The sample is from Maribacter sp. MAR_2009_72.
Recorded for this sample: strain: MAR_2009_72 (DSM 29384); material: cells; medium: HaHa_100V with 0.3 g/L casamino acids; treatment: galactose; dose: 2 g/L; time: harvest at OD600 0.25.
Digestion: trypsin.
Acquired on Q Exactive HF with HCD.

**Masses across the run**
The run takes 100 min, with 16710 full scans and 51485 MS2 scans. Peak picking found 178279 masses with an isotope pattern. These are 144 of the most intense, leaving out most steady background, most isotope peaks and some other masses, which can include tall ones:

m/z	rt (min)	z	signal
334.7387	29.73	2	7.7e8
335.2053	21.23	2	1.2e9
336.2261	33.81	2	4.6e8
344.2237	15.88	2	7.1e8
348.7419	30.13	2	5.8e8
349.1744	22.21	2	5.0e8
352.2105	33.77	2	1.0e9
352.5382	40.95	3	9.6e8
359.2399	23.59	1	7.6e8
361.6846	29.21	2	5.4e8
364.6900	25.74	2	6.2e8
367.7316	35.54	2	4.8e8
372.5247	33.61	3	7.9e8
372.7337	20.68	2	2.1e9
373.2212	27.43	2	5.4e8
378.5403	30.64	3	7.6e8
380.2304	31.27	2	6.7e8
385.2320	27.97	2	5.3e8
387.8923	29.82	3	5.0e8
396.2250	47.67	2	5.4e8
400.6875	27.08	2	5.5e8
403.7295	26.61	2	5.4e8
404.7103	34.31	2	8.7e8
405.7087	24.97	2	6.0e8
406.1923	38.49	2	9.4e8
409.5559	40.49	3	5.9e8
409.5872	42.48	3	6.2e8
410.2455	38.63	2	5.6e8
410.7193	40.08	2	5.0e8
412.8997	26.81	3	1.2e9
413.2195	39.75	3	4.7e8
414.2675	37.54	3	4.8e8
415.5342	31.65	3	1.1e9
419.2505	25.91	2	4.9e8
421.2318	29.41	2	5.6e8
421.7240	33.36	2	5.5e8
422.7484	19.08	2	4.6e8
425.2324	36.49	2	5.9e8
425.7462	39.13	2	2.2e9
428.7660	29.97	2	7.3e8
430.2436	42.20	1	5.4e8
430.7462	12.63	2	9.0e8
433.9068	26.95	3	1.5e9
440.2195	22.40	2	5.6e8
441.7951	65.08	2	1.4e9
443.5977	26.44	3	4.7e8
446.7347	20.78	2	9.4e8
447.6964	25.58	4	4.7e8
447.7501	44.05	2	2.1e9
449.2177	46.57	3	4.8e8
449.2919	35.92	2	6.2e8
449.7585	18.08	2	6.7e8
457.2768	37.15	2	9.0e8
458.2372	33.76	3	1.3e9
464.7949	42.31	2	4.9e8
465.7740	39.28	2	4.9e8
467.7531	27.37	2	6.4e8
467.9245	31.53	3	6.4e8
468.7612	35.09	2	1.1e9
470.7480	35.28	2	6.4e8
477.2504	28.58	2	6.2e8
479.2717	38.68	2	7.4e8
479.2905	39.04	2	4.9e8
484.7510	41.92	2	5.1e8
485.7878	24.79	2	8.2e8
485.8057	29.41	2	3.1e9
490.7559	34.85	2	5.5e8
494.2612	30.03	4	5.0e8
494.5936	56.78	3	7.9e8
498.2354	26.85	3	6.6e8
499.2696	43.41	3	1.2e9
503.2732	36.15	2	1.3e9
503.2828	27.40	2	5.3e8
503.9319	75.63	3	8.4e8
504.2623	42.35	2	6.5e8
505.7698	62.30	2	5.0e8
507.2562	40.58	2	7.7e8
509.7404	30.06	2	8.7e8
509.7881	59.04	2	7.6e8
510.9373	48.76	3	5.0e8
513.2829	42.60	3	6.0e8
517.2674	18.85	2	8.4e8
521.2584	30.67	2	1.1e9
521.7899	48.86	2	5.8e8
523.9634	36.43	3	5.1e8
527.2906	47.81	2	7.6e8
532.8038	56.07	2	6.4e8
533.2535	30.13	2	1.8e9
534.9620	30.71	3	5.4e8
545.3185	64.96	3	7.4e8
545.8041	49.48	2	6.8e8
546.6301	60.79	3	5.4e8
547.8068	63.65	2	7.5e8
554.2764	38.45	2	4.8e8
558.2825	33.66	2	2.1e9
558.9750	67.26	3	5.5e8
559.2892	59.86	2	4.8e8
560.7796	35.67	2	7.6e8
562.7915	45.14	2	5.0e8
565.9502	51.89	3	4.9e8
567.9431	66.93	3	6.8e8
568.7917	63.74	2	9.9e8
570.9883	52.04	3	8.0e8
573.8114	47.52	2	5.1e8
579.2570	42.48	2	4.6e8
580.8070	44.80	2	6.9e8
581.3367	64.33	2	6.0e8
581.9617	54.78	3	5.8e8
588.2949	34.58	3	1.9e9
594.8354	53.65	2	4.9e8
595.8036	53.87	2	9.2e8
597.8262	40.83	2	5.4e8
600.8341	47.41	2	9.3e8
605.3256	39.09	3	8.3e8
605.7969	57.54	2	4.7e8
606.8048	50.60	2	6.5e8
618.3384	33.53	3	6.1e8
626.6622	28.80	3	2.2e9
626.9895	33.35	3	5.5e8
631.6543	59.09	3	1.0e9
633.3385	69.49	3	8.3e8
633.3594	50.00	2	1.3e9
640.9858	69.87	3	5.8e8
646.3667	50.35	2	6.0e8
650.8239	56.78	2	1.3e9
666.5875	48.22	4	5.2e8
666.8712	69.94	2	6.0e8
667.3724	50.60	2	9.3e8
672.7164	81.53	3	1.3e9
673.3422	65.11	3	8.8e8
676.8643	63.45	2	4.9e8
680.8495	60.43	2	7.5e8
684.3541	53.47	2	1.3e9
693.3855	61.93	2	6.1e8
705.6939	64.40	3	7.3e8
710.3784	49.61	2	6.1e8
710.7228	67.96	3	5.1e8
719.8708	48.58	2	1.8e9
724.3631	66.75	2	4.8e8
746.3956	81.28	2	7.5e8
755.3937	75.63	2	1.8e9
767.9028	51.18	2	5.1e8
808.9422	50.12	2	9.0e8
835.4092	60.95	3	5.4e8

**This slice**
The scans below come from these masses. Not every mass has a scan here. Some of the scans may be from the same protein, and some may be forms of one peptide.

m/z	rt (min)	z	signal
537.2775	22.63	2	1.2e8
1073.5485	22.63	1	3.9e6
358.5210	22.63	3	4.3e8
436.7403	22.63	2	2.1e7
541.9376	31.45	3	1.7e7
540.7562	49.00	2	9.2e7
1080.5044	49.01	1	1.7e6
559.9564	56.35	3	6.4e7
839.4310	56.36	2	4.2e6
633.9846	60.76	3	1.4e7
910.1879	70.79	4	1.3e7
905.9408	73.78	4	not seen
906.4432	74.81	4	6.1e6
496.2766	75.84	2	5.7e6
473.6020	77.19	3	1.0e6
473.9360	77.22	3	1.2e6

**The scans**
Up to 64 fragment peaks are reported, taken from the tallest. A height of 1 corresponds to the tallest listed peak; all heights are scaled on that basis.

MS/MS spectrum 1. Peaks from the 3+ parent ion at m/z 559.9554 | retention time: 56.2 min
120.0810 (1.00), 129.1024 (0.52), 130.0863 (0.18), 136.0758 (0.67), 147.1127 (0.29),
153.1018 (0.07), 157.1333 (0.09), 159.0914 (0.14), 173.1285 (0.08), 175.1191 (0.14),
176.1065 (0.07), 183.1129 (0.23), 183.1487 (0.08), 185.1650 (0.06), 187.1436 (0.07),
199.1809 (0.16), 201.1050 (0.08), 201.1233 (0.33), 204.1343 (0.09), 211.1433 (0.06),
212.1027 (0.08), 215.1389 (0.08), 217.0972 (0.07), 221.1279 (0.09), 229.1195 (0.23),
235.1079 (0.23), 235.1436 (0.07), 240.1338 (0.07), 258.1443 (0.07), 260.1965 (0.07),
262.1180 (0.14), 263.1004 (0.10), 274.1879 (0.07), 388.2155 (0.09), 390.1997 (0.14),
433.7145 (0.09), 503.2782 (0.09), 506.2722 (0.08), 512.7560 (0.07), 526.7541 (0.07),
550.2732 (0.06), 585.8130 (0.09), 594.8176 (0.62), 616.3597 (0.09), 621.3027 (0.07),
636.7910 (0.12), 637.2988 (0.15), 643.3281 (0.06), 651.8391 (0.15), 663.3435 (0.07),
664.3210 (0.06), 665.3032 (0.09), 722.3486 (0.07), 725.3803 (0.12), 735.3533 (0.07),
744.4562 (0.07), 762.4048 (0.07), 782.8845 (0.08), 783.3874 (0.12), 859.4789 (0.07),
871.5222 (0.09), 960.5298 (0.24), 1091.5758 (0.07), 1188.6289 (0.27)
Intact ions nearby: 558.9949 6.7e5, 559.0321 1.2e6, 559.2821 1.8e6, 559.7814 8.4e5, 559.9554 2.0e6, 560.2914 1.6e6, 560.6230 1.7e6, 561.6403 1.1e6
ID: LDFNPMTDKLINEK, probability 99%
From: Aconitate hydratase A (SAMN05192540_2338, A0A1H4PQ24, Maribacter dokdonensis)
Matched peaks: 120.0810: Imm-F | 594.8176: y10 2+ | 129.1024: y1-H2O | 201.1233: a2 | 147.1127: y1 | 1188.6289: y10 | 960.5298: y8 | 229.1195: b2 | 235.1079: internal DF-CO | 130.0863: y1-NH3 | 651.8391: y11 2+ | 262.1180: internal FN | 390.1997: y3 | 725.3803: y12 2+ | 783.3874: y13 2+ iso1 | 263.1004: internal DF | 503.2782: y4 | 585.8130: y10-H2O 2+ | 616.3597: y5 | 212.1027: internal NP | 782.8845: y13 2+ | 744.4562: y6 | 1091.5758: y9 | 859.4789: y7 | 258.1443: y2-H2O | 643.3281: y11-NH3 2+

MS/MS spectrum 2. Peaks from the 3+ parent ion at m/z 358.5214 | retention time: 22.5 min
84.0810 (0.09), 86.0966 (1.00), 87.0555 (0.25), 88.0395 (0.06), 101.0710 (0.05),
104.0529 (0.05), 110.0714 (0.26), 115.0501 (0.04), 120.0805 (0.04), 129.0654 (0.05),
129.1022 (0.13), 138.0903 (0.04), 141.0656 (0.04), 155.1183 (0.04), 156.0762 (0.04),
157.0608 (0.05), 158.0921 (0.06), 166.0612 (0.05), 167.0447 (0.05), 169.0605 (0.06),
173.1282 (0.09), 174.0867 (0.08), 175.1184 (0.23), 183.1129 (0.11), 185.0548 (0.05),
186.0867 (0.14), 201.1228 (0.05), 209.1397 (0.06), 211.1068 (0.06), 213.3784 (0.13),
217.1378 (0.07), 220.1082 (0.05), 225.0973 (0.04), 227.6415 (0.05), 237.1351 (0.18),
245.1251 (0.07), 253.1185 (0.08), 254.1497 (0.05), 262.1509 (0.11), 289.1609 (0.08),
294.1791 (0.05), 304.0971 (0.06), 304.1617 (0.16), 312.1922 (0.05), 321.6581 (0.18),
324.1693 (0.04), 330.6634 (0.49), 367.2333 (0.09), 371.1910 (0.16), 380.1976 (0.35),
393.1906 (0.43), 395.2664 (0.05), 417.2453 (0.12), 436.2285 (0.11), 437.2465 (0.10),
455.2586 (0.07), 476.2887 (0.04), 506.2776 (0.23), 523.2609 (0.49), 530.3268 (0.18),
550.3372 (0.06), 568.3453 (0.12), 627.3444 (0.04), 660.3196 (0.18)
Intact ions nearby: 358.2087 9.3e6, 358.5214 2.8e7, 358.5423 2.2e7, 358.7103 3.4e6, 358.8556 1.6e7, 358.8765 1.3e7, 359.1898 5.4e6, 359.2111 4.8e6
ID: NSIVHSFNR, probability 99%
From: Aconitate hydratase A (SAMN05192540_2338, A0A1H4PQ24, Maribacter dokdonensis)
Matched peaks: 86.0966: Imm-L/I | 330.6634: y5 2+ | 523.2609: y4 | 380.1976: y6 2+ | 110.0714: Imm-H | 87.0555: a1 | 175.1184: y1 | 237.1351: internal VH | 660.3196: y5 | 321.6581: y5-H2O 2+ | 371.1910: y6-H2O 2+ | 183.1129: internal SI-H2O | 436.2285: y3 | 437.2465: internal SIVH | 173.1282: internal SI-CO | 174.0867: a2 | 289.1609: y2 | 209.1397: internal VH-CO | 158.0921: y1-NH3 | 201.1228: internal SI | 185.0548: b2-NH3 | 225.0973: internal HS | 120.0805: Imm-F

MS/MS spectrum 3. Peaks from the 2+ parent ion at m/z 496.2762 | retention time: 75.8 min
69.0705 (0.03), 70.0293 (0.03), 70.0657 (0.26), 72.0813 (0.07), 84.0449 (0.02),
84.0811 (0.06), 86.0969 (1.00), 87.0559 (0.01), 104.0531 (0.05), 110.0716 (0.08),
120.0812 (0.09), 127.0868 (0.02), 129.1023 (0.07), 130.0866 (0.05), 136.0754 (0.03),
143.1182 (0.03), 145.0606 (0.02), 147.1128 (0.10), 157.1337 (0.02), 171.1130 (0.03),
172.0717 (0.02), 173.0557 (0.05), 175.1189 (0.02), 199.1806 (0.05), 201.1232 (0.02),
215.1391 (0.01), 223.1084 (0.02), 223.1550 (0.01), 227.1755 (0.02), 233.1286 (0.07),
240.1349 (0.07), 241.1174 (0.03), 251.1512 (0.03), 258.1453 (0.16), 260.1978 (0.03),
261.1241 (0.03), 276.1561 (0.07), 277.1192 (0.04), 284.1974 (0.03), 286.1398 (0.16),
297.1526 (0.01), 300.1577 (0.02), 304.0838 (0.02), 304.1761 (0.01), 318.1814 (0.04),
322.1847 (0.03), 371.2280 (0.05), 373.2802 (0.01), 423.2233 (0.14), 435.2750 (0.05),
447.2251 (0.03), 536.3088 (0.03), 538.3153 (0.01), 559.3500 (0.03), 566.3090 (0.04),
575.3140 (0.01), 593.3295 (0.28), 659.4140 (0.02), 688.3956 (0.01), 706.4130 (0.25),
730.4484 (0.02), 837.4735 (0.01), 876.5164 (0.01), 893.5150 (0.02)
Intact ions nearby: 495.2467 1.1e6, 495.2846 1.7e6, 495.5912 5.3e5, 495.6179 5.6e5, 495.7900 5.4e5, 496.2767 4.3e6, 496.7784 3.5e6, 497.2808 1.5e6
ID: DGILGIFEK, probability 99%
From: Aconitate hydratase A (SAMN05192540_2338, A0A1H4PQ24, Maribacter dokdonensis)
Matched peaks: 86.0969: Imm-L/I | 593.3295: y5 | 706.4130: y6 | 258.1453: a3 | 286.1398: b3 | 423.2233: y3 | 147.1128: y1 | 120.0812: Imm-F | 129.1023: y1-H2O | 276.1561: y2 | 84.0811: Imm-K-NH3 | 130.0866: y1-NH3 | 199.1806: internal IL-CO | 173.0557: b2 | 277.1192: internal FE | 318.1814: internal GIF | 171.1130: internal GI | 143.1182: internal GI-CO | 284.1974: internal GIL | 536.3088: y4 | 447.2251: internal GIFE | 145.0606: a2 | 84.0449: Imm-E-H2O | 227.1755: internal IL | 575.3140: y5-H2O | 876.5164: y8
Probable co-eluting peptide: HLALMPYVADLLK [z=3] - 251.1512: b2 | 260.1978: y2 | 322.1847: b3 | 373.2802: y3 | 435.2750: b4 | 566.3090: b5

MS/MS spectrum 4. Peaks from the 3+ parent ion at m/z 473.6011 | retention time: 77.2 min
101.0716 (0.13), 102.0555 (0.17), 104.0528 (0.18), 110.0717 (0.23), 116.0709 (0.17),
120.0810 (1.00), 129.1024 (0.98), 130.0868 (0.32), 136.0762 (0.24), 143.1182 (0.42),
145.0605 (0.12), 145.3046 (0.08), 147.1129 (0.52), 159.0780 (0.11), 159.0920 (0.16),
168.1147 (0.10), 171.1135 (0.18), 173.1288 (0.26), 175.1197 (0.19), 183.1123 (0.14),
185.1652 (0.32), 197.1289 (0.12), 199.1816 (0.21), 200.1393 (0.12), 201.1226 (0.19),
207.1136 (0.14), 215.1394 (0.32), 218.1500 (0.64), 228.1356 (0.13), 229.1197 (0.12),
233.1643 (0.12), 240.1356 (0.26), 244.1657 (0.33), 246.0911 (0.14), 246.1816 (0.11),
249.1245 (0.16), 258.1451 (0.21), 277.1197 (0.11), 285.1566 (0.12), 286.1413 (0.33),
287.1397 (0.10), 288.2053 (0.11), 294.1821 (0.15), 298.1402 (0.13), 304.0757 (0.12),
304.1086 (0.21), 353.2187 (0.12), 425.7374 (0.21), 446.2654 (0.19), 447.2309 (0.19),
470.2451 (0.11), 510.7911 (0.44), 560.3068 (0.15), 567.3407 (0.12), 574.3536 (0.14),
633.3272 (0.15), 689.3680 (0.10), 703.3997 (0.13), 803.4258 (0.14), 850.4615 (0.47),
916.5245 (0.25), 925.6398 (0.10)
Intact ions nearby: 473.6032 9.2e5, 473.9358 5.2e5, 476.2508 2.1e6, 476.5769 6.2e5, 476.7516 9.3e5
Compared with scan 3, this peptide measures about 427.24 Da heavier. Shared peaks include that scan's b3 and y1. Moved by the same mass: that scan's y2 to 703.3997 (y6 here), y3 to 850.4615 (y7 here).
ID: DGILGIFEKLDAK, probability 99%
From: Aconitate hydratase A (SAMN05192540_2338, A0A1H4PQ24, Maribacter dokdonensis)
Matched peaks: 120.0810: Imm-F | 129.1024: y1-H2O | 218.1500: y2 | 147.1129: y1 | 850.4615: y7 | 510.7911: y9 2+ | 286.1413: b3 | 130.0868: y1-NH3 | 258.1451: a3 | 425.7374: y7 2+ | 201.1226: y2-NH3 | 446.2654: y4 | 102.0555: Imm-E | 574.3536: y5 | 703.3997: y6 | 145.0605: a2 | 200.1393: y2-H2O | 567.3407: y10 2+

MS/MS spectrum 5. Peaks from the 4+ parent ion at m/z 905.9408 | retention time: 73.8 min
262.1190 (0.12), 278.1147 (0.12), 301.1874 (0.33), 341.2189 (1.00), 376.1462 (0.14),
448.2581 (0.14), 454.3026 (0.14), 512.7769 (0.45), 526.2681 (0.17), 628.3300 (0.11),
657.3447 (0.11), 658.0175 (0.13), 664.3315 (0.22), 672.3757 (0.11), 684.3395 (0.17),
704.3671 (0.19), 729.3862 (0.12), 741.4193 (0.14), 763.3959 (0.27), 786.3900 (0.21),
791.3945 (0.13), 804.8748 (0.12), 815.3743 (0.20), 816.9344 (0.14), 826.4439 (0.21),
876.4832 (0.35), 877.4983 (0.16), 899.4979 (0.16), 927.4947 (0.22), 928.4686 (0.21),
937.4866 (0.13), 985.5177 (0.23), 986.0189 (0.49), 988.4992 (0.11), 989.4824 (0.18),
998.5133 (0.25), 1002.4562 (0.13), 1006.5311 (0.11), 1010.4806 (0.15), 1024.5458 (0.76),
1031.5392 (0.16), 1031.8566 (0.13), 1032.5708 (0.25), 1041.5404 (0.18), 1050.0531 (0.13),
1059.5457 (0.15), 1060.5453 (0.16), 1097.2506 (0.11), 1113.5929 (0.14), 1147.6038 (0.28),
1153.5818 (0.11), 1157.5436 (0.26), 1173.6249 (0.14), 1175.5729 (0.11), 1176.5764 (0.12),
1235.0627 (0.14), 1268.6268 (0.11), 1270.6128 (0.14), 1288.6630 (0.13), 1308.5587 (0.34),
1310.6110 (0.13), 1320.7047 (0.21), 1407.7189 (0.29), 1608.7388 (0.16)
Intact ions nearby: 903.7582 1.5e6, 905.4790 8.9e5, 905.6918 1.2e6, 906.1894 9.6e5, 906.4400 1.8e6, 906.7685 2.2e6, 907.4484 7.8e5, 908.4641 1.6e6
ID: LDFNPMTDKLINEKGEEVMFDEPTGWELPPK isolated at M+1, probability 90%
From: Aconitate hydratase A (SAMN05192540_2338, A0A1H4PQ24, Maribacter dokdonensis)
Matched peaks: 341.2189: y3 | 1024.5458: y9 | 512.7769: y9 2+ | 927.4947: y8 | 826.4439: y7 | 684.3395: internal PTGWEL | 526.2681: internal WELP | 454.3026: y4 | 1270.6128: y22-H2O 2+ | 1288.6630: b11 | 1176.5764: b20 2+ | 1268.6268: y11 | 1153.5818: y10 | 1175.5729: b10 | 1006.5311: y9-H2O

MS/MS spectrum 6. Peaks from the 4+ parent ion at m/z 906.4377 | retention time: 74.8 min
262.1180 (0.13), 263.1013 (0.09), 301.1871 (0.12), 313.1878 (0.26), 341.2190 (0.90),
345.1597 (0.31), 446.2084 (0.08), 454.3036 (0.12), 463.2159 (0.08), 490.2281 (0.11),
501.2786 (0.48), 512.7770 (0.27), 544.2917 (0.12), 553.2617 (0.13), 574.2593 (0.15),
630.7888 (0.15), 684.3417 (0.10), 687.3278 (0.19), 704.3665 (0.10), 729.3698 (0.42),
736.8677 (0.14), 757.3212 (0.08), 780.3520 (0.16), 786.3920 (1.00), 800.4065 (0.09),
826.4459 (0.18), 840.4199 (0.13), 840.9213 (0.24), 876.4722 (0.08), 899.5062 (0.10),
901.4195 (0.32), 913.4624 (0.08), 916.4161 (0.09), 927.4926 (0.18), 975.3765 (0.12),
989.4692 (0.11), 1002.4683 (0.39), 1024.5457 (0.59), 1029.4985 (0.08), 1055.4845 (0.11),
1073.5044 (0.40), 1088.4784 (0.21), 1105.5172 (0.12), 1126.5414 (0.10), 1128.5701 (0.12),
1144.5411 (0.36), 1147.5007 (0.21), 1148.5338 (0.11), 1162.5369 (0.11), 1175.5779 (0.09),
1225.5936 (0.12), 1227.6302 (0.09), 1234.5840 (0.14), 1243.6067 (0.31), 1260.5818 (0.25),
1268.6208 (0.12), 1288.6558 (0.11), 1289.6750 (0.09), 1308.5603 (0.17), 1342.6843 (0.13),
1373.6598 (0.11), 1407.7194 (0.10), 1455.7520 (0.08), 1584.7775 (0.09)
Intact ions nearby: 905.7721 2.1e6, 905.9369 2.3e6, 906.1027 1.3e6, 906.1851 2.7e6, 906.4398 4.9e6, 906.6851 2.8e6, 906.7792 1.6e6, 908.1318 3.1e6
ID: LDFNPMTDKLIN(+0.98)EKGEEVMFDEPTGWELPPK isolated at M+2, probability 65%; LDFNPMTDKLINEKGEEVMFDEPTGWELPPK isolated at M+3, probability 25%
From: Aconitate hydratase A (SAMN05192540_2338, A0A1H4PQ24, Maribacter dokdonensis)
Matched peaks (best match): 341.2190: y3 | 1024.5457: y9 | 512.7770: y9 2+ | 927.4926: y8 | 826.4459: y7 | 1234.5840: b21 2+ | 1268.6208: y11 | 454.3036: y4 | 490.2281: b4 | 1288.6558: b11 | 1175.5779: b10 | 1029.4985: b18-NH3 2+

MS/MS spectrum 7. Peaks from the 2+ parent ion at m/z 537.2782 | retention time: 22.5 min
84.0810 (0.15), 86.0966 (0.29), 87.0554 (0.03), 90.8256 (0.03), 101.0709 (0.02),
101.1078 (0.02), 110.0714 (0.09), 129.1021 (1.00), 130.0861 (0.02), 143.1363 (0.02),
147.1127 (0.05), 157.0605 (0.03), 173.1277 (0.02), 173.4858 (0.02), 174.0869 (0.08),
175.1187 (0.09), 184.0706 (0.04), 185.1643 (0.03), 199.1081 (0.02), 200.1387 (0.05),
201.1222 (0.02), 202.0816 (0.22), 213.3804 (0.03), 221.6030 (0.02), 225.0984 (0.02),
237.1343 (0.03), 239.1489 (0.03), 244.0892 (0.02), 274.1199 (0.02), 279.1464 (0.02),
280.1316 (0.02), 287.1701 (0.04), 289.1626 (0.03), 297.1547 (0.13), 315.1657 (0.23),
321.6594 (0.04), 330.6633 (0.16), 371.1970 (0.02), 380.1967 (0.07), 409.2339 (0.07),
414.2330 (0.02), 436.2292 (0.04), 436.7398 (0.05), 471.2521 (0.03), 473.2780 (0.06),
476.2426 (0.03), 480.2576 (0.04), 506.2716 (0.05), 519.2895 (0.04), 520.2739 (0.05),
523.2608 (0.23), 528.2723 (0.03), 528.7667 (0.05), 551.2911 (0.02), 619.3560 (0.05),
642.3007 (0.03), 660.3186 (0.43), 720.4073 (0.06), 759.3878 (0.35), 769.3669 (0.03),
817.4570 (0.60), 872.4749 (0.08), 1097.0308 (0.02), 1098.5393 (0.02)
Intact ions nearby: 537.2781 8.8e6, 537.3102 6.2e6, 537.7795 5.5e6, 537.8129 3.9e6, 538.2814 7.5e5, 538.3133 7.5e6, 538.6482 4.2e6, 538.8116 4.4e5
Same neutral mass as scan 2, at another charge and at about the same time. Shared peaks include that scan's y1, y2, y3, y4, y5, y5 2+ and y6 2+.
ID: NSIVHSFNR, probability 99%
From: Aconitate hydratase A (SAMN05192540_2338, A0A1H4PQ24, Maribacter dokdonensis)
Matched peaks: 660.3186: y5 | 759.3878: y6 | 86.0966: Imm-L/I | 315.1657: b3 | 523.2608: y4 | 202.0816: b2 | 330.6633: y5 2+ | 297.1547: b3-H2O | 175.1187: y1 | 110.0714: Imm-H | 174.0869: a2 | 872.4749: y7 | 380.1967: y6 2+ | 528.7667: precursor-NH3 2+ | 436.7398: y7 2+ | 436.2292: y3 | 287.1701: a3 | 480.2576: y8 2+ | 321.6594: y5-H2O 2+ | 184.0706: b2-H2O | 87.0554: a1 | 289.1626: y2 | 528.2723: precursor-H2O 2+ | 237.1343: internal VH | 471.2521: y8-H2O 2+ | 201.1222: internal SI | 551.2911: b5 | 173.1277: internal SI-CO | 414.2330: b4 | 225.0984: internal HS
Probable co-eluting peptide: GAKPTIIMSR [z=2] - 506.2716: y4 | 619.3560: y5 | 720.4073: y6 | 817.4570: y7

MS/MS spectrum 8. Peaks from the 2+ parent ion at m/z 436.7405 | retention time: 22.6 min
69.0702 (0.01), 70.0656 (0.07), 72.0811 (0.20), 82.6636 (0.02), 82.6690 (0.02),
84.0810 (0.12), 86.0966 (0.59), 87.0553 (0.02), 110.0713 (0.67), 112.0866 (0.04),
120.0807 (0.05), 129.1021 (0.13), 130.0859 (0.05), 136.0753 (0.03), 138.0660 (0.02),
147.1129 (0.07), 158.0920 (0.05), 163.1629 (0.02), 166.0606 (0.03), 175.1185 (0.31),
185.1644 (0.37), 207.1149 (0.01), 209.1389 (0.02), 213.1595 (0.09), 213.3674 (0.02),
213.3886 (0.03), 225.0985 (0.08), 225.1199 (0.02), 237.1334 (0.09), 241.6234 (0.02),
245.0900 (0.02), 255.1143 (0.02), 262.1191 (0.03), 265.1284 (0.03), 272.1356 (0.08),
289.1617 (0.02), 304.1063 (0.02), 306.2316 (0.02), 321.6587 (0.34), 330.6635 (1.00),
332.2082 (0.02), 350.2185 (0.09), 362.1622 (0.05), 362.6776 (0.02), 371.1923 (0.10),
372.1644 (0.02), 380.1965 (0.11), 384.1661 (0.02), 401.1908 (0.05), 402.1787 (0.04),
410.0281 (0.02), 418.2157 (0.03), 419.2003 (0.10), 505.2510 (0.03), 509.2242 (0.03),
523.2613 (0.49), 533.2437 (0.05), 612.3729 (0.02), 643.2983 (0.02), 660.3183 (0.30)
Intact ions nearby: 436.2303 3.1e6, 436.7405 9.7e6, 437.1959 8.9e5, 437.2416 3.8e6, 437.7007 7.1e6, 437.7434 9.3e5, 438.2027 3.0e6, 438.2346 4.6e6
Against scan 7, the neutral mass is about 201.08 Da lighter. The two peak together, so the shorter may have broken off the longer in the ion source. The peaks in common include scan 7's y1, y2, y4, y5, y5 2+ and y6 2+. Moved by the same mass: that scan's b4 to 213.1595 (b2 here), b5 to 350.2185 (b3 here).
ID: IVHSFNR, probability 95%
From: Aconitate hydratase A (SAMN05192540_2338, A0A1H4PQ24, Maribacter dokdonensis)
Matched peaks: 330.6635: y5 2+ | 110.0713: Imm-H | 86.0966: Imm-L/I | 523.2613: y4 | 185.1644: a2 | 321.6587: y5-H2O 2+ | 175.1185: y1 | 660.3183: y5 | 72.0811: Imm-V | 380.1965: y6 2+ | 419.2003: y3-NH3 | 371.1923: y6-H2O 2+ | 350.2185: b3 | 237.1334: internal VH | 213.1595: b2 | 272.1356: y2-NH3 | 225.0985: internal HS | 120.0807: Imm-F | 158.0920: y1-NH3 | 112.0866: Imm-R-NH3 | 418.2157: y3-H2O | 505.2510: y4-H2O | 262.1191: internal FN | 332.2082: b3-H2O | 209.1389: internal VH-CO | 289.1617: y2 | 372.1644: internal HSF | 87.0553: Imm-N | 643.2983: y5-NH3

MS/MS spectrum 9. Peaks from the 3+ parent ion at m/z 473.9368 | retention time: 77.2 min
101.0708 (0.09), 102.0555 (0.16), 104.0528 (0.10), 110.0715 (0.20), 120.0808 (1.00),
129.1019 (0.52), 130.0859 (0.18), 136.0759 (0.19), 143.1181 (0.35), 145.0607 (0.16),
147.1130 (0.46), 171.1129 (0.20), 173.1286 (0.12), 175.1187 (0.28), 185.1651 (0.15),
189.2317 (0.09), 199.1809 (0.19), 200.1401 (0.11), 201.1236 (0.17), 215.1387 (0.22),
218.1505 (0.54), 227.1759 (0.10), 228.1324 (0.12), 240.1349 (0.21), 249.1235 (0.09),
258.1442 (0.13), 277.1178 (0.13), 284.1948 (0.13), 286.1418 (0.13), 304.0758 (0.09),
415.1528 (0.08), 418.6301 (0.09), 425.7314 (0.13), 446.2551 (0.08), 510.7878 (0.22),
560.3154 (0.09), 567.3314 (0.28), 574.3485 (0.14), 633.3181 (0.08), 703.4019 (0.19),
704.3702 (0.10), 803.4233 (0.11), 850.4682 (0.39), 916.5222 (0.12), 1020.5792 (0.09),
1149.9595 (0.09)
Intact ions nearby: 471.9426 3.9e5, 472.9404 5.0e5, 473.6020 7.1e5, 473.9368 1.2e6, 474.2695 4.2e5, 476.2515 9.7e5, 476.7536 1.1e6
ID: DGILGIFEKLDAK isolated at M+1, probability 99%
From: Aconitate hydratase A (SAMN05192540_2338, A0A1H4PQ24, Maribacter dokdonensis)
Matched peaks: 120.0808: Imm-F | 218.1505: y2 | 129.1019: y1-H2O | 147.1130: y1 | 850.4682: y7 | 143.1181: internal GI-CO | 567.3314: y10 2+ | 510.7878: y9 2+ | 171.1129: internal GI | 703.4019: y6 | 199.1809: internal IL-CO | 130.0859: y1-NH3 | 201.1236: y2-NH3 | 102.0555: Imm-E | 145.0607: a2 | 574.3485: y5 | 258.1442: a3 | 277.1178: internal FE | 425.7314: y7 2+ | 286.1418: b3 | 284.1948: internal GIL | 200.1401: y2-H2O | 227.1759: internal IL | 1020.5792: y9 | 249.1235: internal FE-CO | 446.2551: y4

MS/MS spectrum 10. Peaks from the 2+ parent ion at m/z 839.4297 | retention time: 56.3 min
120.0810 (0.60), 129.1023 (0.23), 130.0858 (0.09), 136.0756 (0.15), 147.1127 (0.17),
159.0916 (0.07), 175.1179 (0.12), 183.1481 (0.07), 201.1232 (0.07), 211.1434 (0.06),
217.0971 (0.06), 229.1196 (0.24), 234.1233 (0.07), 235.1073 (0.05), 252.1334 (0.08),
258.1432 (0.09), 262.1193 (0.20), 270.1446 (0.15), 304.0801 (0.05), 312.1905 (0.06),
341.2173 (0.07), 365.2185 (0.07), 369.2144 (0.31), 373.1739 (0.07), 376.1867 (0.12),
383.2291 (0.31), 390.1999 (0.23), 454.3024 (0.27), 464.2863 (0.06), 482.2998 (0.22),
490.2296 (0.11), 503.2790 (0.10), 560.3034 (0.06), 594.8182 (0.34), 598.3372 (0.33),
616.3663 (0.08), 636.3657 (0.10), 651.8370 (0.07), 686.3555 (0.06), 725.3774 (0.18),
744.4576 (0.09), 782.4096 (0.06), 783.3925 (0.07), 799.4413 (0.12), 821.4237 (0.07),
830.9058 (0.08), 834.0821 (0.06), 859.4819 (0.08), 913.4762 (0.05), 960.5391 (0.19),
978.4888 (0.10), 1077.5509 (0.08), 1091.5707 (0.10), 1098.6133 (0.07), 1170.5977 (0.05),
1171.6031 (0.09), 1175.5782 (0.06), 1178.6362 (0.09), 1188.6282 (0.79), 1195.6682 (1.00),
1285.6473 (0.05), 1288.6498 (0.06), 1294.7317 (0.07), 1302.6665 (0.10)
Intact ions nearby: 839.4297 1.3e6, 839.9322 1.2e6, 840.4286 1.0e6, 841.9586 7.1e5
Same neutral mass as scan 1, in a different charge state and at about the same time. Shared peaks include scan 1's y6, y7, y8, y9, y10, y10 2+, y11 2+ and y12 2+.
ID: LDFNPMTDKLINEK, probability 99%
From: Aconitate hydratase A (SAMN05192540_2338, A0A1H4PQ24, Maribacter dokdonensis)
Matched peaks: 1188.6282: y10 | 120.0810: Imm-F | 594.8182: y10 2+ | 229.1196: b2 | 390.1999: y3 | 129.1023: y1-H2O | 262.1193: internal FN | 960.5391: y8 | 725.3774: y12 2+ | 147.1127: y1 | 376.1867: b3 | 490.2296: b4 | 503.2790: y4 | 1091.5707: y9 | 1302.6665: y11 | 744.4576: y6 | 1171.6031: y10-NH3 | 130.0858: y1-NH3 | 258.1432: y2-H2O | 616.3663: y5 | 859.4819: y7 | 830.9058: precursor-NH3 2+ | 341.2173: internal LIN | 651.8370: y11 2+ | 201.1232: a2 | 234.1233: internal FN-CO | 373.1739: y3-NH3 | 1288.6498: b11 | 686.3555: internal PMTDKL | 1175.5782: b10 | 1170.5977: y10-H2O | 1285.6473: y11-NH3

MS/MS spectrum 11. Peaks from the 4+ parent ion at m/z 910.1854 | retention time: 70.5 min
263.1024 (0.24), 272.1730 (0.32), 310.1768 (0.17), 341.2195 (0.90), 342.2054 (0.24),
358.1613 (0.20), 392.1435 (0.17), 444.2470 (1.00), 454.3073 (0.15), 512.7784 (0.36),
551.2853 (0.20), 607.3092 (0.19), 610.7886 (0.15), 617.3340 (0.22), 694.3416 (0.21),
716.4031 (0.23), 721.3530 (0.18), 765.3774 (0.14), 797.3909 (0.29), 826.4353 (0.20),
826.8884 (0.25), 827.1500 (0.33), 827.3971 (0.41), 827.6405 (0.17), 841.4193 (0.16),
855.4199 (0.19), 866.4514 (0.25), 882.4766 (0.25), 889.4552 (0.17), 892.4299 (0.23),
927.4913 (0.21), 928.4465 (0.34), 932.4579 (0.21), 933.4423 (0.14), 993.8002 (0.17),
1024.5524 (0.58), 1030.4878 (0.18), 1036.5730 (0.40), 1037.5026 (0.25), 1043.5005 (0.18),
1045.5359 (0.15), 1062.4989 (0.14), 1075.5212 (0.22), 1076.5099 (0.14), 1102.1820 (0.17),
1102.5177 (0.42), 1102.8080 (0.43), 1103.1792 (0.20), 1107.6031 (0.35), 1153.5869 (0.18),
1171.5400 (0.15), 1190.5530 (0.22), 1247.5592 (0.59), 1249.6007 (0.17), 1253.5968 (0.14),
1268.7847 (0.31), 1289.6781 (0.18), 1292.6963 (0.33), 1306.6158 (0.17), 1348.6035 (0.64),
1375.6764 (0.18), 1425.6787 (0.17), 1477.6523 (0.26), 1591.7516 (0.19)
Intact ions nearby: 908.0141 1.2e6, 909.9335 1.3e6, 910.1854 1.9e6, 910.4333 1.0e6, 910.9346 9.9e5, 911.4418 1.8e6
ID: LDFNPMTDKLINEKGEEVM(+15.99)FDEPTGWELPPK isolated at M+2, probability 70%; LDFNPMTDKLIN(+0.98)EKGEEVM(+15.99)FDEPTGWELPPK isolated at M+1, probability 15%; anything else, probability 15%
From: Aconitate hydratase A (SAMN05192540_2338, A0A1H4PQ24, Maribacter dokdonensis)
Matched peaks (best match): 341.2195: y3 | 1024.5524: y9 | 1102.5177: b19-NH3 2+ | 512.7784: y9 2+ | 1037.5026: b18 2+ | 927.4913: y8 | 826.4353: y7 | 358.1613: internal EEV | 1591.7516: b27 2+ | 1153.5869: y10 | 392.1435: internal FDE | 1306.6158: b22 2+ | 454.3073: y4 | 1062.4989: b9

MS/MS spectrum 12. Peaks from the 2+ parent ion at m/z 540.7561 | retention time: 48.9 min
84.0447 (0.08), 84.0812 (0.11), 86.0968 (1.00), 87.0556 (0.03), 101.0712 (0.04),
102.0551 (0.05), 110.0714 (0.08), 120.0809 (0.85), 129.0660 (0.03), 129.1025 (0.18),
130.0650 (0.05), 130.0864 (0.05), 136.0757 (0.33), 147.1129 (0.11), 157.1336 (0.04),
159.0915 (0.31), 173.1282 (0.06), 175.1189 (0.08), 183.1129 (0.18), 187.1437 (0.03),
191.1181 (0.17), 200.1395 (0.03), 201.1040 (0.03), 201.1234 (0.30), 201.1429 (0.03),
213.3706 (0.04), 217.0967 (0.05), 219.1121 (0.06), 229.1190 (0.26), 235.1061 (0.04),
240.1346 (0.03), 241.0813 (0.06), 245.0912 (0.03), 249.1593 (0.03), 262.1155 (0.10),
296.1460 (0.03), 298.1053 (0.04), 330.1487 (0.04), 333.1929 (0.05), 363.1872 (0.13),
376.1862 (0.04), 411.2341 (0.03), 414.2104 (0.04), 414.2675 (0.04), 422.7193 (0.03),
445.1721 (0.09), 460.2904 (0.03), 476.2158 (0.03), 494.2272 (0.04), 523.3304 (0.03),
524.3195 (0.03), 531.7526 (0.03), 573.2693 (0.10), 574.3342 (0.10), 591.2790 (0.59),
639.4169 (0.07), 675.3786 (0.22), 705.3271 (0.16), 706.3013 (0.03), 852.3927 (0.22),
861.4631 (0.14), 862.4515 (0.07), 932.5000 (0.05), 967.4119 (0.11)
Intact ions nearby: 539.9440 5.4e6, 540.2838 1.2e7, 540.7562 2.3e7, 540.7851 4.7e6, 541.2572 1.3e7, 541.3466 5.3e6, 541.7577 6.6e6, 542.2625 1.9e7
Compared with scan 1, this peptide measures about 597.35 Da lighter. Recurring here: that scan's b2 and y1. Shifted by that mass, divided by the ion's charge: that scan's y8 to 363.1872 (y3 here), y9 to 494.2272 (y4 here), y10 to 591.2790 (y5 here), y10 2+ to 296.1460 (y5 2+ here).
ID: LDFNPMTDK, probability 99%
From: Aconitate hydratase A (SAMN05192540_2338, A0A1H4PQ24, Maribacter dokdonensis)
Matched peaks: 86.0968: Imm-L/I | 120.0809: Imm-F | 591.2790: y5 | 201.1234: a2 | 229.1190: b2 | 852.3927: y7 | 129.1025: y1-H2O | 705.3271: y6 | 363.1872: y3 | 967.4119: y8 | 147.1129: y1 | 84.0812: Imm-K-NH3 | 573.2693: y5-H2O | 445.1721: internal PMTD | 130.0864: y1-NH3 | 376.1862: b3 | 330.1487: internal PMT | 494.2272: y4 | 296.1460: y5 2+ | 87.0556: Imm-N | 476.2158: y4-H2O | 531.7526: precursor-H2O 2+

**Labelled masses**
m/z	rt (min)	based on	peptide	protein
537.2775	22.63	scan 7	NSIVHSFNR	Aconitate hydratase A (A0A1H4PQ24)
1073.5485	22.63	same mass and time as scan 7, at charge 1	NSIVHSFNR	Aconitate hydratase A (A0A1H4PQ24)
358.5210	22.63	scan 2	NSIVHSFNR	Aconitate hydratase A (A0A1H4PQ24)
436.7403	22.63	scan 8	IVHSFNR	Aconitate hydratase A (A0A1H4PQ24)
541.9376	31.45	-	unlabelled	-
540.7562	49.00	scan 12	LDFNPMTDK	Aconitate hydratase A (A0A1H4PQ24)
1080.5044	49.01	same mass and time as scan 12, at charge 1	LDFNPMTDK	Aconitate hydratase A (A0A1H4PQ24)
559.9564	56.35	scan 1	LDFNPMTDKLINEK	Aconitate hydratase A (A0A1H4PQ24)
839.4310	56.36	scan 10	LDFNPMTDKLINEK	Aconitate hydratase A (A0A1H4PQ24)
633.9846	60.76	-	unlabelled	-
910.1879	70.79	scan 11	LDFNPMTDKLINEKGEEVM(+15.99)FDEPTGWELPPK isolated at M+2 (uncertain)	Aconitate hydratase A (A0A1H4PQ24)
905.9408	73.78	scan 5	LDFNPMTDKLINEKGEEVMFDEPTGWELPPK isolated at M+1	Aconitate hydratase A (A0A1H4PQ24)
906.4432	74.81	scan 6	LDFNPMTDKLIN(+0.98)EKGEEVMFDEPTGWELPPK isolated at M+2 (uncertain)	Aconitate hydratase A (A0A1H4PQ24)
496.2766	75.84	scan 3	DGILGIFEK	Aconitate hydratase A (A0A1H4PQ24)
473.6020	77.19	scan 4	DGILGIFEKLDAK	Aconitate hydratase A (A0A1H4PQ24)
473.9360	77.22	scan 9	DGILGIFEKLDAK isolated at M+1	Aconitate hydratase A (A0A1H4PQ24)

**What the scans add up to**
- Scans 1, 2, 3, 4, 5, 6, 7, 8, 9, 10, 11 and 12: 7 peptides of Aconitate hydratase A (SAMN05192540_2338, A0A1H4PQ24, Maribacter dokdonensis). These scans cover residues 405-417, 442-450 and 481-511 of its 757 residues.